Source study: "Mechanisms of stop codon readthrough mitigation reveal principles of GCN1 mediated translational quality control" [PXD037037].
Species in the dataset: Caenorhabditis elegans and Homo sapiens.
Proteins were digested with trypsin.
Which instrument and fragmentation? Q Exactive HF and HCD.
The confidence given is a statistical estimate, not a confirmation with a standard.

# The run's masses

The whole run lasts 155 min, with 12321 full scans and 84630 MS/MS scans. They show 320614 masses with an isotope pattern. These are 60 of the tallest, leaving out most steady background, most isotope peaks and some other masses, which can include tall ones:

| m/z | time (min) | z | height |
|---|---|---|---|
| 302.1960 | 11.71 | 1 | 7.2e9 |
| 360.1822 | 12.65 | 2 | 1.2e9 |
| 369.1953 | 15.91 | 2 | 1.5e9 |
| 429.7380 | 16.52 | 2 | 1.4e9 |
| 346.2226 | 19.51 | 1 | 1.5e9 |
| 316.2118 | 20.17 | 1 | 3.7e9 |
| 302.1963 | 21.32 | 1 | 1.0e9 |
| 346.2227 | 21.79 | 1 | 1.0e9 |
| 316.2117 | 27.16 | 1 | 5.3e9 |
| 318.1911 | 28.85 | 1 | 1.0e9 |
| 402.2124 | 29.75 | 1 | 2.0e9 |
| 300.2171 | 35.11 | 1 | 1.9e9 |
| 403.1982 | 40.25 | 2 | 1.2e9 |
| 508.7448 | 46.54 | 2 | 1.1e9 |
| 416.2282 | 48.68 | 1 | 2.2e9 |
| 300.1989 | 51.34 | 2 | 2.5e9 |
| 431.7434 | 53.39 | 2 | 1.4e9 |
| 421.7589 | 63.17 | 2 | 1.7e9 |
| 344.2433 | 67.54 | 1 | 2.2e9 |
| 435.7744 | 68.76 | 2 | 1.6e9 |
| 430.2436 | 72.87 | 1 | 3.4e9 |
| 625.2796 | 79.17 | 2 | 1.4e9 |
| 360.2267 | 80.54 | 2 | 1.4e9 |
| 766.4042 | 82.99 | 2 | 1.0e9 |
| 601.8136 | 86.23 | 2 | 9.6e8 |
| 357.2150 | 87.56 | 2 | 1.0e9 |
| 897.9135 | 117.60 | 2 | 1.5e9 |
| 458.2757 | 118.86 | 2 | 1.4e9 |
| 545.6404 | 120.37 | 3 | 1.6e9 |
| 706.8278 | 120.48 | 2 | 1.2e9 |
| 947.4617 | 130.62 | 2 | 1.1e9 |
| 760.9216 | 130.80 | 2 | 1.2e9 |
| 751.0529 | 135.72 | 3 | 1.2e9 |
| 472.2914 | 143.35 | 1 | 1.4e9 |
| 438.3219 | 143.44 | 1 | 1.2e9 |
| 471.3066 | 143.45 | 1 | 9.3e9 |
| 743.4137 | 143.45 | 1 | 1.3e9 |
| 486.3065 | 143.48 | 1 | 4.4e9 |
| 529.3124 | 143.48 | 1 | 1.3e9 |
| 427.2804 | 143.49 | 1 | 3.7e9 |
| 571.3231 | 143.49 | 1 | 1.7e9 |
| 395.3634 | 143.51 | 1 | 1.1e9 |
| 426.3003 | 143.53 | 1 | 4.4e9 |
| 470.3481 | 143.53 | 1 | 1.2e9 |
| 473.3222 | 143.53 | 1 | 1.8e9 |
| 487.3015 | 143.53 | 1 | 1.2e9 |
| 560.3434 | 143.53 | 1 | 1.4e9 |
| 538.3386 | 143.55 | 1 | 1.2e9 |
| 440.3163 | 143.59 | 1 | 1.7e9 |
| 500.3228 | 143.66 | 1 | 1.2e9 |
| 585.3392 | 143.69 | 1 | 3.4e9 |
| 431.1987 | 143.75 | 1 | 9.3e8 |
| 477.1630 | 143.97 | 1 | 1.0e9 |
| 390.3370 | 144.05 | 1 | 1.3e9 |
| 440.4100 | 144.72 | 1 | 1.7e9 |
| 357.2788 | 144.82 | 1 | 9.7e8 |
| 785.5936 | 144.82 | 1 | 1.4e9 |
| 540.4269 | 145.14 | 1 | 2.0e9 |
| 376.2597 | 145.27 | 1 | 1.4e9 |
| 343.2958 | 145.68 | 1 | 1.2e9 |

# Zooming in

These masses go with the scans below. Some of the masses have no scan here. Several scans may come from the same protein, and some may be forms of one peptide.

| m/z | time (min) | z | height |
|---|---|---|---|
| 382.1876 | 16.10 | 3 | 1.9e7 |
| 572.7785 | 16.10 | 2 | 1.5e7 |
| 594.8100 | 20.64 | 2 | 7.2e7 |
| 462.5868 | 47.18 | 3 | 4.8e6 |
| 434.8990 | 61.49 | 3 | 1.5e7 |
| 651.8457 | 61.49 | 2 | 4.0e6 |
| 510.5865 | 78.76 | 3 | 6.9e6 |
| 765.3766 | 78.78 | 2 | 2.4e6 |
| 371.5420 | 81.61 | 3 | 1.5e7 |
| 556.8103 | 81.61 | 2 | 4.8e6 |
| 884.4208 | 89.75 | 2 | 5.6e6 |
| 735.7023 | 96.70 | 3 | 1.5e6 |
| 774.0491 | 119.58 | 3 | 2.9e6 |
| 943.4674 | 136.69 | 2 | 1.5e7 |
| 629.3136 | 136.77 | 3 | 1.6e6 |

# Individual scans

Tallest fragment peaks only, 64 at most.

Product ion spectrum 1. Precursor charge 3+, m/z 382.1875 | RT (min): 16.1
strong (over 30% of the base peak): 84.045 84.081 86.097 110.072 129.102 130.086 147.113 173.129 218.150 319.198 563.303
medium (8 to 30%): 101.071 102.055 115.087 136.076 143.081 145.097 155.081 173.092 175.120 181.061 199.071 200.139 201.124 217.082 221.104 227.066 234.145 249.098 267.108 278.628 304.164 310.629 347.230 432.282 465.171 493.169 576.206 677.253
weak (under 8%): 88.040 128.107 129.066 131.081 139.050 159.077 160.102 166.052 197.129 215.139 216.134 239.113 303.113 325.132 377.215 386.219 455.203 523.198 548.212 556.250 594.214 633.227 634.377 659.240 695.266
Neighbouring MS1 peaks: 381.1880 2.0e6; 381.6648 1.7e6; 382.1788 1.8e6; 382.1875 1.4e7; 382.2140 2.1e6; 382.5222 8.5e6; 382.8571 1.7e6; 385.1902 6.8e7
Best hit: EDEHTTITAK (0.99)
Source protein: Nicotinic receptor-associated protein 4 (nra-4, H2KYE0)
Explained peaks: 86.097 immonium L/I; 147.113 y1; 129.102 y1-H2O; 84.045 immonium E-H2O; 130.086 y1-NH3; 319.198 y3; 218.150 y2; 110.072 immonium H; 84.081 immonium K-NH3; 102.055 a1; 201.124 y2-NH3; 145.097 int(TA-CO); 217.082 a2; 493.169 b4-H2O; 173.092 int(TA); 249.098 int(EH-H2O); 227.066 b2-H2O; 155.081 int(TA-H2O); 267.108 int(EH); 221.104 int(HT-H2O); 200.139 y2-H2O; 432.282 y4; 594.214 b5-H2O; 88.040 immonium D; 695.266 b6-H2O; 197.129 int(TI-H2O); 386.219 y7(2+); 239.113 int(HT); 377.215 y7-H2O(2+); 634.377 y6; 215.139 int(TI); 455.203 b8-H2O(2+); 160.102 y3(2+)

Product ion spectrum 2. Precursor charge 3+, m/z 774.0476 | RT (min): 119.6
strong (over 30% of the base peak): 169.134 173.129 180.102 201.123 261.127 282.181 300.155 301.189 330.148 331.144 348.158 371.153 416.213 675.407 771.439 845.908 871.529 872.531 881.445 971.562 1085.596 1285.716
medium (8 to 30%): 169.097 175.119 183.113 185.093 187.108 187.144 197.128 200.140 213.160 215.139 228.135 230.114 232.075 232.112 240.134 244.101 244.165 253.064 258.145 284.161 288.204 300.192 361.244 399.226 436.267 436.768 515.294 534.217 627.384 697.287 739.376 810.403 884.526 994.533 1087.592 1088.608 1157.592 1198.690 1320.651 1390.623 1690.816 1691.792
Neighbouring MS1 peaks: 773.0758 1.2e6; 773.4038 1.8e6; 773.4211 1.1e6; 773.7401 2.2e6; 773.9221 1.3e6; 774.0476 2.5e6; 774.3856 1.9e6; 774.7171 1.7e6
Best hit: LSVAC(cam)VPSGEYYLAASHVN(deam)GPK (0.99)
Source protein: Nicotinic receptor-associated protein 4 (nra-4, H2KYE0)
Explained peaks: 282.181 b3-H2O; 845.908 y16(2+); 881.445 y9; 416.213 y4; 201.123 b2; 371.153 int(PSGE); 301.189 y3; 173.129 a2; 331.144 int(VAC(cam)); 994.533 y10; 810.403 y8; 1157.592 y11; 534.217 int(PSGEY); 739.376 y7; 1320.651 y12; 183.113 b2-H2O; 1690.816 y16; 697.287 int(PSGEYY); 300.192 b3; 258.145 y5(2+); 230.114 int(AAS); 284.161 y3-NH3; 244.165 y2

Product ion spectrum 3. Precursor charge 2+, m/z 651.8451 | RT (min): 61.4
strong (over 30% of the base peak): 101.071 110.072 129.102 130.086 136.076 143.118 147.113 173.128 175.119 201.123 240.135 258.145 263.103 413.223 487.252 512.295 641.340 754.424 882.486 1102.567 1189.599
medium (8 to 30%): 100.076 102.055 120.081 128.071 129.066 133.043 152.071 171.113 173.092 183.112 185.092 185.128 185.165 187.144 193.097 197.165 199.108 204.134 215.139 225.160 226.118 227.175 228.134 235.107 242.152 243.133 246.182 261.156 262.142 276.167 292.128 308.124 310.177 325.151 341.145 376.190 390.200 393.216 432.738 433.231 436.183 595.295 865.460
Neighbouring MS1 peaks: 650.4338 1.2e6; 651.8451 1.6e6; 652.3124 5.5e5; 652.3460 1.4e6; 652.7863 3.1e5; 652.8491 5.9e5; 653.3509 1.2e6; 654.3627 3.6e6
Best hit: ISGYQLEVHTR (0.99)
Source protein: Nicotinic receptor-associated protein 4 (nra-4, H2KYE0)
Explained peaks: 136.076 immonium Y; 754.424 y6; 641.340 y5; 110.072 immonium H; 175.119 y1; 201.123 b2; 240.135 b3-H2O; 882.486 y7; 173.128 a2; 512.295 y4; 1102.567 y9; 101.071 immonium Q; 1189.599 y10; 258.145 b3; 413.223 y3; 215.139 int(LE-CO); 102.055 immonium E; 292.128 int(YQ); 865.460 y7-NH3; 242.152 int(QL); 276.167 y2; 436.183 int(SGYQ); 432.738 y7-H2O(2+); 243.133 int(LE); 433.231 y7-NH3(2+); 308.124 int(SGY); 183.112 b2-H2O

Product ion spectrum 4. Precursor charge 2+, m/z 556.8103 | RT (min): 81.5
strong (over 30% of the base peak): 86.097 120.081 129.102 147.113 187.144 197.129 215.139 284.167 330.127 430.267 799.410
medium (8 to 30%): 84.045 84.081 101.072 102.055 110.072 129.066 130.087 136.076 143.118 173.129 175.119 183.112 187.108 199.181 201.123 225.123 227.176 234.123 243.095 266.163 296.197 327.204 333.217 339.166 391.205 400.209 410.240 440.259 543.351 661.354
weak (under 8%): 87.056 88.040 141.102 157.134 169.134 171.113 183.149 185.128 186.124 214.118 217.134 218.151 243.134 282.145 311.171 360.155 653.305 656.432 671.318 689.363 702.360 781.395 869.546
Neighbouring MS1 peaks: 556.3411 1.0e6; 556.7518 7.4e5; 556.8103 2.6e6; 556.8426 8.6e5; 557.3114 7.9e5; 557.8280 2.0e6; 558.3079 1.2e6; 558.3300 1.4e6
Best hit: LTVPFDGVHK (0.99)
Source protein: Nicotinic receptor-associated protein 4 (nra-4, H2KYE0)
Explained peaks: 86.097 immonium L/I; 215.139 b2; 197.129 b2-H2O; 120.081 immonium F; 799.410 y7; 129.102 y1-H2O; 187.144 a2; 147.113 y1; 400.209 y7(2+); 110.072 immonium H; 84.081 immonium K-NH3; 201.123 int(TV); 130.087 y1-NH3; 173.129 int(TV-CO); 296.197 b3-H2O; 266.163 y2-H2O; 440.259 y4; 183.112 int(TV-H2O); 391.205 y7-H2O(2+); 653.305 int(PFDGVH); 702.360 y6; 360.155 int(PFD); 88.040 immonium D; 781.395 y7-H2O

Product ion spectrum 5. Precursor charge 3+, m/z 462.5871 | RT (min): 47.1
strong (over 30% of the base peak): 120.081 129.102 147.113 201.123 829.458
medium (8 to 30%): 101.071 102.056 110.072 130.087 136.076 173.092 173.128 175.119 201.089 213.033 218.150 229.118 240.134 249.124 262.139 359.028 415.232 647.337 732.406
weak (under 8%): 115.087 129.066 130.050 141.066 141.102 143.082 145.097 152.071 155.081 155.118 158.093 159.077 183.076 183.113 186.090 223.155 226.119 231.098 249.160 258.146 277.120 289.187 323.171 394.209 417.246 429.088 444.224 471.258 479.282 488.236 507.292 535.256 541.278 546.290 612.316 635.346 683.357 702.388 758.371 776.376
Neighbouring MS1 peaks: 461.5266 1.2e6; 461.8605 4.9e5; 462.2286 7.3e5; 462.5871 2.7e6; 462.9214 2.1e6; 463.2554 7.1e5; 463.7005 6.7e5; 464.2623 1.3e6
Best hit: VEAEKPPQAFAAK (0.99)
Source protein: Nicotinic receptor-associated protein 4 (nra-4, H2KYE0)
Explained peaks: 129.102 y1-H2O; 829.458 y8; 120.081 immonium F; 201.123 a2; 147.113 y1; 102.056 immonium E; 229.118 b2; 415.232 y8(2+); 130.087 y1-NH3; 732.406 y7; 218.150 y2; 101.071 immonium Q; 145.097 y3(2+); 612.316 int(PPQAFA); 541.278 int(PPQAF); 394.209 int(PPQA); 323.171 int(PPQ); 479.282 y9(2+); 507.292 y5; 444.224 int(PQAF); 289.187 y3; 635.346 y6

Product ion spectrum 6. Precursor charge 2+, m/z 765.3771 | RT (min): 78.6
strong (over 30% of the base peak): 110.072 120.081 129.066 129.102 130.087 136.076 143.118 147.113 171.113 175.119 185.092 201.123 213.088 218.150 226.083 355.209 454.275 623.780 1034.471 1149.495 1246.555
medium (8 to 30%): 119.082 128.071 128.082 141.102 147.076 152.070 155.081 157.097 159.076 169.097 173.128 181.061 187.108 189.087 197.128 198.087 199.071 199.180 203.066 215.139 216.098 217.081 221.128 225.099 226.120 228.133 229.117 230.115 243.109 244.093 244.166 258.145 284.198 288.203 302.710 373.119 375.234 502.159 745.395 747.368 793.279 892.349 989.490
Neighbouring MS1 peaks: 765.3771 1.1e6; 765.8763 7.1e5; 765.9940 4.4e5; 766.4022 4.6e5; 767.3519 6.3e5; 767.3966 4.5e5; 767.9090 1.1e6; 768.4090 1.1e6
Best hit: GLLPDC(cam)EYQVHAK (0.99)
Source protein: Nicotinic receptor-associated protein 4 (nra-4, H2KYE0)
Explained peaks: 1246.555 y10; 623.780 y10(2+); 171.113 b2; 110.072 immonium H; 147.113 y1; 129.102 y1-H2O; 355.209 y3; 136.076 immonium Y; 143.118 a2; 218.150 y2; 130.087 y1-NH3; 213.088 int(PD); 185.092 int(PD-CO); 1149.495 y9; 1034.471 y8; 201.123 y2-NH3; 454.275 y4; 502.159 int(PDC(cam)E); 745.395 y6; 793.279 int(PDC(cam)EYQ); 373.119 int(PDC(cam)); 284.198 b3; 228.133 int(QV)

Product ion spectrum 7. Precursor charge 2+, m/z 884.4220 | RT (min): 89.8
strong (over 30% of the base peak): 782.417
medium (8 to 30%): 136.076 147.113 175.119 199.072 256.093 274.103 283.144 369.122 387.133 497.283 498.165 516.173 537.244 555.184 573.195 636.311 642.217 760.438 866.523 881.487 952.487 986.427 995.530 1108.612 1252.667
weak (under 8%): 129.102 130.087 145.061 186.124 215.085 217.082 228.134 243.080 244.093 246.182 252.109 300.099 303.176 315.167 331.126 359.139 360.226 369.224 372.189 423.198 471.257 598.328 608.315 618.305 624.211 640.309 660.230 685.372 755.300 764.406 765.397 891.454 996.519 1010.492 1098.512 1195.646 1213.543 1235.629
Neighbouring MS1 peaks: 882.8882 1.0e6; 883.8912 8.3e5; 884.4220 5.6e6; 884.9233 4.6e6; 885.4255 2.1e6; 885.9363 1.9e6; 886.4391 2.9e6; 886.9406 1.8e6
Best hit: C(pyrocam)VGSEGSLNVPSTHNVK (0.75); something unlisted (0.25)
Source protein: Nicotinic receptor-associated protein 4 (nra-4, H2KYE0), if the peptide is right
Explained peaks: 782.417 y7; 387.133 b4; 199.072 int(SE-H2O); 498.165 b5-H2O; 995.530 y9; 642.217 b7-H2O; 636.311 int(PSTHNV); 369.122 b4-H2O; 881.487 y8; 1252.667 y12; 497.283 y4; 555.184 b6-H2O; 573.195 b6; 516.173 b5; 537.244 int(PSTHN); 274.103 int(GSE); 986.427 b10; 1108.612 y10; 147.113 y1; 256.093 int(GSE-H2O); 360.226 y3; 660.230 b7; 243.080 b2; 359.139 a4; 755.300 b8-H2O; 129.102 y1-H2O; 228.134 int(LN); 1195.646 y11; 598.328 y5; 215.085 a2; 685.372 y6; 217.082 int(SE); 764.406 y7-H2O; 765.397 y7-NH3; 145.061 int(GS); 300.099 b3; 423.198 int(PSTH); 130.087 y1-NH3; 331.126 int(GSEG); 372.189 int(GSLN); 315.167 int(SLN); 246.182 y2; 252.109 int(HN); 1235.629 y12-NH3

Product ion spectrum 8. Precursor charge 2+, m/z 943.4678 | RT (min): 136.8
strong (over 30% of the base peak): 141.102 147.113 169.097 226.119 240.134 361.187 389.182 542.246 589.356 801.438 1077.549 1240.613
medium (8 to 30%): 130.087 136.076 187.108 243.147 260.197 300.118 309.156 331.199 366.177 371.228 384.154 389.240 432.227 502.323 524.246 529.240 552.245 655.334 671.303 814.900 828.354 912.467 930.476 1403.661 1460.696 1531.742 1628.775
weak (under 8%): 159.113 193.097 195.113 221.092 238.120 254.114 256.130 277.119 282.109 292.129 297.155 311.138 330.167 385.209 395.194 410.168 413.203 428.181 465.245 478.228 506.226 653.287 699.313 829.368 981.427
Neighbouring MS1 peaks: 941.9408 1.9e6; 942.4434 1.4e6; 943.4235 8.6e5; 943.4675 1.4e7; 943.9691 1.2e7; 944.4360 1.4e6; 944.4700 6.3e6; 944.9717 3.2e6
Best hit: VSAPAGYYFEPDSIEIK (0.99)
Source protein: Nicotinic receptor-associated protein 4 (nra-4, H2KYE0)
Explained peaks: 801.438 y7; 169.097 b2-H2O; 226.119 int(PAG); 1077.549 y9; 1240.613 y10; 389.182 int(PAGY); 589.356 y5; 542.246 int(PDSIE); 240.134 b3-H2O; 147.113 y1; 1460.696 y12; 260.197 y2; 136.076 immonium Y; 552.245 int(PAGYY); 930.476 y8; 389.240 y3; 371.228 y3-H2O; 814.900 y14(2+); 1531.742 y13; 655.334 int(PDSIEI); 300.118 int(PDS); 130.087 y1-NH3; 1628.775 y14; 384.154 int(GYY); 912.467 y8-H2O; 502.323 y4; 187.108 b2; 699.313 int(PAGYYF); 413.203 int(PDSI); 282.109 int(PDS-H2O); 238.120 int(SAP-H2O); 256.130 int(SAP); 297.155 int(APAG); 277.119 int(FE); 311.138 int(YF); 292.129 int(AGY); 159.113 a2; 330.167 int(SIE); 221.092 int(GY); 465.245 b6-H2O; 193.097 int(GY-CO)

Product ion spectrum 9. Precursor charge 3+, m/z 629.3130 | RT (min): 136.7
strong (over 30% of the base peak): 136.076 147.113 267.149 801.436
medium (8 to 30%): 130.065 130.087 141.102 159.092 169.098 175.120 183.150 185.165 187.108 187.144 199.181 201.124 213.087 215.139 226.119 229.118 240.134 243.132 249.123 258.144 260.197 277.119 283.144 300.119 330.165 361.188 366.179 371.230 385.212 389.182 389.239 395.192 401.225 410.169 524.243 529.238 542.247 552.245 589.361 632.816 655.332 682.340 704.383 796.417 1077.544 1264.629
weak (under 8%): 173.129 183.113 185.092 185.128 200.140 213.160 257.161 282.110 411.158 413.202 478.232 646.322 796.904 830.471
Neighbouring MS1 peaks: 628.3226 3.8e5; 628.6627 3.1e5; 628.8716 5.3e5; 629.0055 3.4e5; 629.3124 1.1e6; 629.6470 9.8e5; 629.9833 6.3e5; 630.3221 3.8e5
Same neutral mass as scan 8, at another charge and at about the same time. The peaks in common include that scan's b2, y1, y2, y3, y5, y7 and y9.
Best hit: VSAPAGYYFEPDSIEIK (0.99)
Source protein: Nicotinic receptor-associated protein 4 (nra-4, H2KYE0)
Explained peaks: 136.076 immonium Y; 801.436 y7; 147.113 y1; 542.247 int(PDSIE); 169.098 b2-H2O; 260.197 y2; 130.087 y1-NH3; 226.119 int(PAG); 389.182 int(PAGY); 401.225 y7(2+); 589.361 y5; 240.134 b3-H2O; 704.383 y6; 300.119 int(PDS); 258.144 b3; 371.230 y3-H2O; 552.245 int(PAGYY); 330.165 int(SIE); 389.239 y3; 655.332 int(PDSIEI); 187.108 b2; 1077.544 y9; 413.202 int(PDSI); 282.110 int(PDS-H2O); 646.322 b7

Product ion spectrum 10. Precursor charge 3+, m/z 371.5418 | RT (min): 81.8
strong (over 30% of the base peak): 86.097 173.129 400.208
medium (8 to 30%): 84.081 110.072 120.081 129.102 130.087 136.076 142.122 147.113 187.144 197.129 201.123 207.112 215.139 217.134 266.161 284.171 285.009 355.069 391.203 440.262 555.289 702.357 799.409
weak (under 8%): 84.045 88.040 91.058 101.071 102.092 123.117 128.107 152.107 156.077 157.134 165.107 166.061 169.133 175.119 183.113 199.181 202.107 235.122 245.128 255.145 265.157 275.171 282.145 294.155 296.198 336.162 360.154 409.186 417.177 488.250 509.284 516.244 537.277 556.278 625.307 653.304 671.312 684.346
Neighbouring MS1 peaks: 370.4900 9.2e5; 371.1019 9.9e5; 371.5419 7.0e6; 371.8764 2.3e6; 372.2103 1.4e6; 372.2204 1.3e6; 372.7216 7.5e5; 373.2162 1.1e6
The same neutral mass as scan 4, in a different charge state and at about the same time. Shared peaks include that scan's b2, y1, y4, y6, y7 and y7(2+).
Best hit: LTVPFDGVHK (0.99)
Source protein: Nicotinic receptor-associated protein 4 (nra-4, H2KYE0)
Explained peaks: 86.097 immonium L/I; 173.129 int(TV-CO); 400.208 y7(2+); 120.081 immonium F; 284.171 y2; 110.072 immonium H; 187.144 a2; 217.134 int(PF-CO); 129.102 y1-H2O; 197.129 b2-H2O; 147.113 y1; 702.357 y6; 799.409 y7; 266.161 y2-H2O; 555.289 y5; 84.081 immonium K-NH3; 440.262 y4; 215.139 b2; 391.203 y7-H2O(2+); 201.123 int(TV); 130.087 y1-NH3; 245.128 int(PF); 360.154 int(PFD); 183.113 int(TV-H2O); 409.186 int(DGVH); 296.198 b3-H2O; 653.304 int(PFDGVH); 88.040 immonium D; 417.177 int(PFDG); 684.346 y6-H2O; 294.155 int(GVH); 537.277 y5-H2O; 516.244 int(PFDGV)

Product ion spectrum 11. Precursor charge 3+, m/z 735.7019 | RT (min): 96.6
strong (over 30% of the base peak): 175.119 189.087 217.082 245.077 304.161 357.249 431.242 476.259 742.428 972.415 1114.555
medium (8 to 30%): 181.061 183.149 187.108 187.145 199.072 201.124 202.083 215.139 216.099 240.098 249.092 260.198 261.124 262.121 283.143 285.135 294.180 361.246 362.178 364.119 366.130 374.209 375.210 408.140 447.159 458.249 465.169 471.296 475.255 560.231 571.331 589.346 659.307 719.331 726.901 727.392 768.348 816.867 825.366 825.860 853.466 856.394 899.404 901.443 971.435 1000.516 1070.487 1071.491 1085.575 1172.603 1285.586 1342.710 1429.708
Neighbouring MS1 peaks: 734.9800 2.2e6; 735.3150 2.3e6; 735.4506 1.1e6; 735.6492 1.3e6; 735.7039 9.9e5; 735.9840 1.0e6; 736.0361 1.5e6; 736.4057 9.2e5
Best hit: SEM(ox)TLVVEQSNTQPTIHFK (0.99)
Source protein: Nicotinic receptor-associated protein 4 (nra-4, H2KYE0)
Explained peaks: 217.082 b2; 742.428 y6; 431.242 y3; 189.087 a2; 294.180 y2; 1172.603 y10; 659.307 b6-H2O; 853.466 y7-NH3; 199.072 b2-H2O; 560.231 b5-H2O; 364.119 b3; 447.159 b4-H2O; 362.178 int(M(ox)TL); 1085.575 y9; 465.169 b4; 1429.708 y12
Likely interfering peptide: DEYFNSYDVVDHNSVDER (3+), giving 175.119 y1; 245.077 b2; 304.161 y2; 408.140 b3; 719.331 y6; 856.394 y7; 1070.487 y9

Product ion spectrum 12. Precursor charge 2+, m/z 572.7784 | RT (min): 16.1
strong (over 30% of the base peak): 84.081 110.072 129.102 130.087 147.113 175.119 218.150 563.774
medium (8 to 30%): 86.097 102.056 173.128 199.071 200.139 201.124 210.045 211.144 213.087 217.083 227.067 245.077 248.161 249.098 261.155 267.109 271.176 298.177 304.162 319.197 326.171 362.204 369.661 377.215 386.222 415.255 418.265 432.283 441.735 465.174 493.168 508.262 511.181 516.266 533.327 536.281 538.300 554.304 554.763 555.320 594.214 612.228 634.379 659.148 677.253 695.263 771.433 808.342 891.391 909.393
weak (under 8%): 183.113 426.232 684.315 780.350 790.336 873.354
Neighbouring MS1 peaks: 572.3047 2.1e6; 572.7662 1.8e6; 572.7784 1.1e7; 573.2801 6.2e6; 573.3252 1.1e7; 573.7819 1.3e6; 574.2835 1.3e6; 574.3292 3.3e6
The same neutral mass as scan 1, in a different charge state and at about the same time. Recurring here: that scan's y1, y2, y3, y4, y6 and y7(2+).
Best hit: EDEHTTITAK (0.99)
Source protein: Nicotinic receptor-associated protein 4 (nra-4, H2KYE0)
Explained peaks: 147.113 y1; 129.102 y1-H2O; 110.072 immonium H; 84.081 immonium K-NH3; 130.087 y1-NH3; 218.150 y2; 563.774 p-H2O(2+); 319.197 y3; 634.379 y6; 386.222 y7(2+); 86.097 immonium L/I; 695.263 b6-H2O; 415.255 y4-NH3; 102.056 a1; 201.124 y2-NH3; 377.215 y7-H2O(2+); 533.327 y5; 227.067 b2-H2O; 267.109 int(EH); 245.077 b2; 493.168 b4-H2O; 771.433 y7; 612.228 b5; 441.735 y8-H2O(2+); 594.214 b5-H2O; 511.181 b4; 909.393 b8-H2O; 808.342 b7-H2O; 249.098 int(EH-H2O); 217.083 a2; 508.262 y9(2+); 200.139 y2-H2O; 432.283 y4

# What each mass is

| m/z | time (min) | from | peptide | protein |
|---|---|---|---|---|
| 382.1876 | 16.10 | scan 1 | EDEHTTITAK | nra-4 |
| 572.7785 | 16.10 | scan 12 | EDEHTTITAK | nra-4 |
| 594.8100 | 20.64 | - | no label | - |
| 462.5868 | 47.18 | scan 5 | VEAEKPPQAFAAK | nra-4 |
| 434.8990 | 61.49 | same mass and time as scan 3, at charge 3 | ISGYQLEVHTR | nra-4 |
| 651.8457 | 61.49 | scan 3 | ISGYQLEVHTR | nra-4 |
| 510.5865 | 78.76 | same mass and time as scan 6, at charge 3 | GLLPDC(cam)EYQVHAK | nra-4 |
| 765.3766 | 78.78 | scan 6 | GLLPDC(cam)EYQVHAK | nra-4 |
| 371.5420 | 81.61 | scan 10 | LTVPFDGVHK | nra-4 |
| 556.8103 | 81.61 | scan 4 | LTVPFDGVHK | nra-4 |
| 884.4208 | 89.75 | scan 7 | C(pyrocam)VGSEGSLNVPSTHNVK (uncertain) | nra-4, if the peptide is right |
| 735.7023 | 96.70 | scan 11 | SEM(ox)TLVVEQSNTQPTIHFK | nra-4 |
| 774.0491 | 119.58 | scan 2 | LSVAC(cam)VPSGEYYLAASHVN(deam)GPK | nra-4 |
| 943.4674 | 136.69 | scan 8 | VSAPAGYYFEPDSIEIK | nra-4 |
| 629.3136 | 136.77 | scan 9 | VSAPAGYYFEPDSIEIK | nra-4 |

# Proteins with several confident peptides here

- Scans 1, 2, 3, 4, 5, 6, 8, 9, 10, 11 and 12: 8 peptides of Nicotinic receptor-associated protein 4 (nra-4, H2KYE0). These scans cover residues 78-94, 193-203, 258-279, 347-356, 527-545, 610-619, 924-936 and 1032-1044 of its 1123 residues. Scan 7 may belong here too.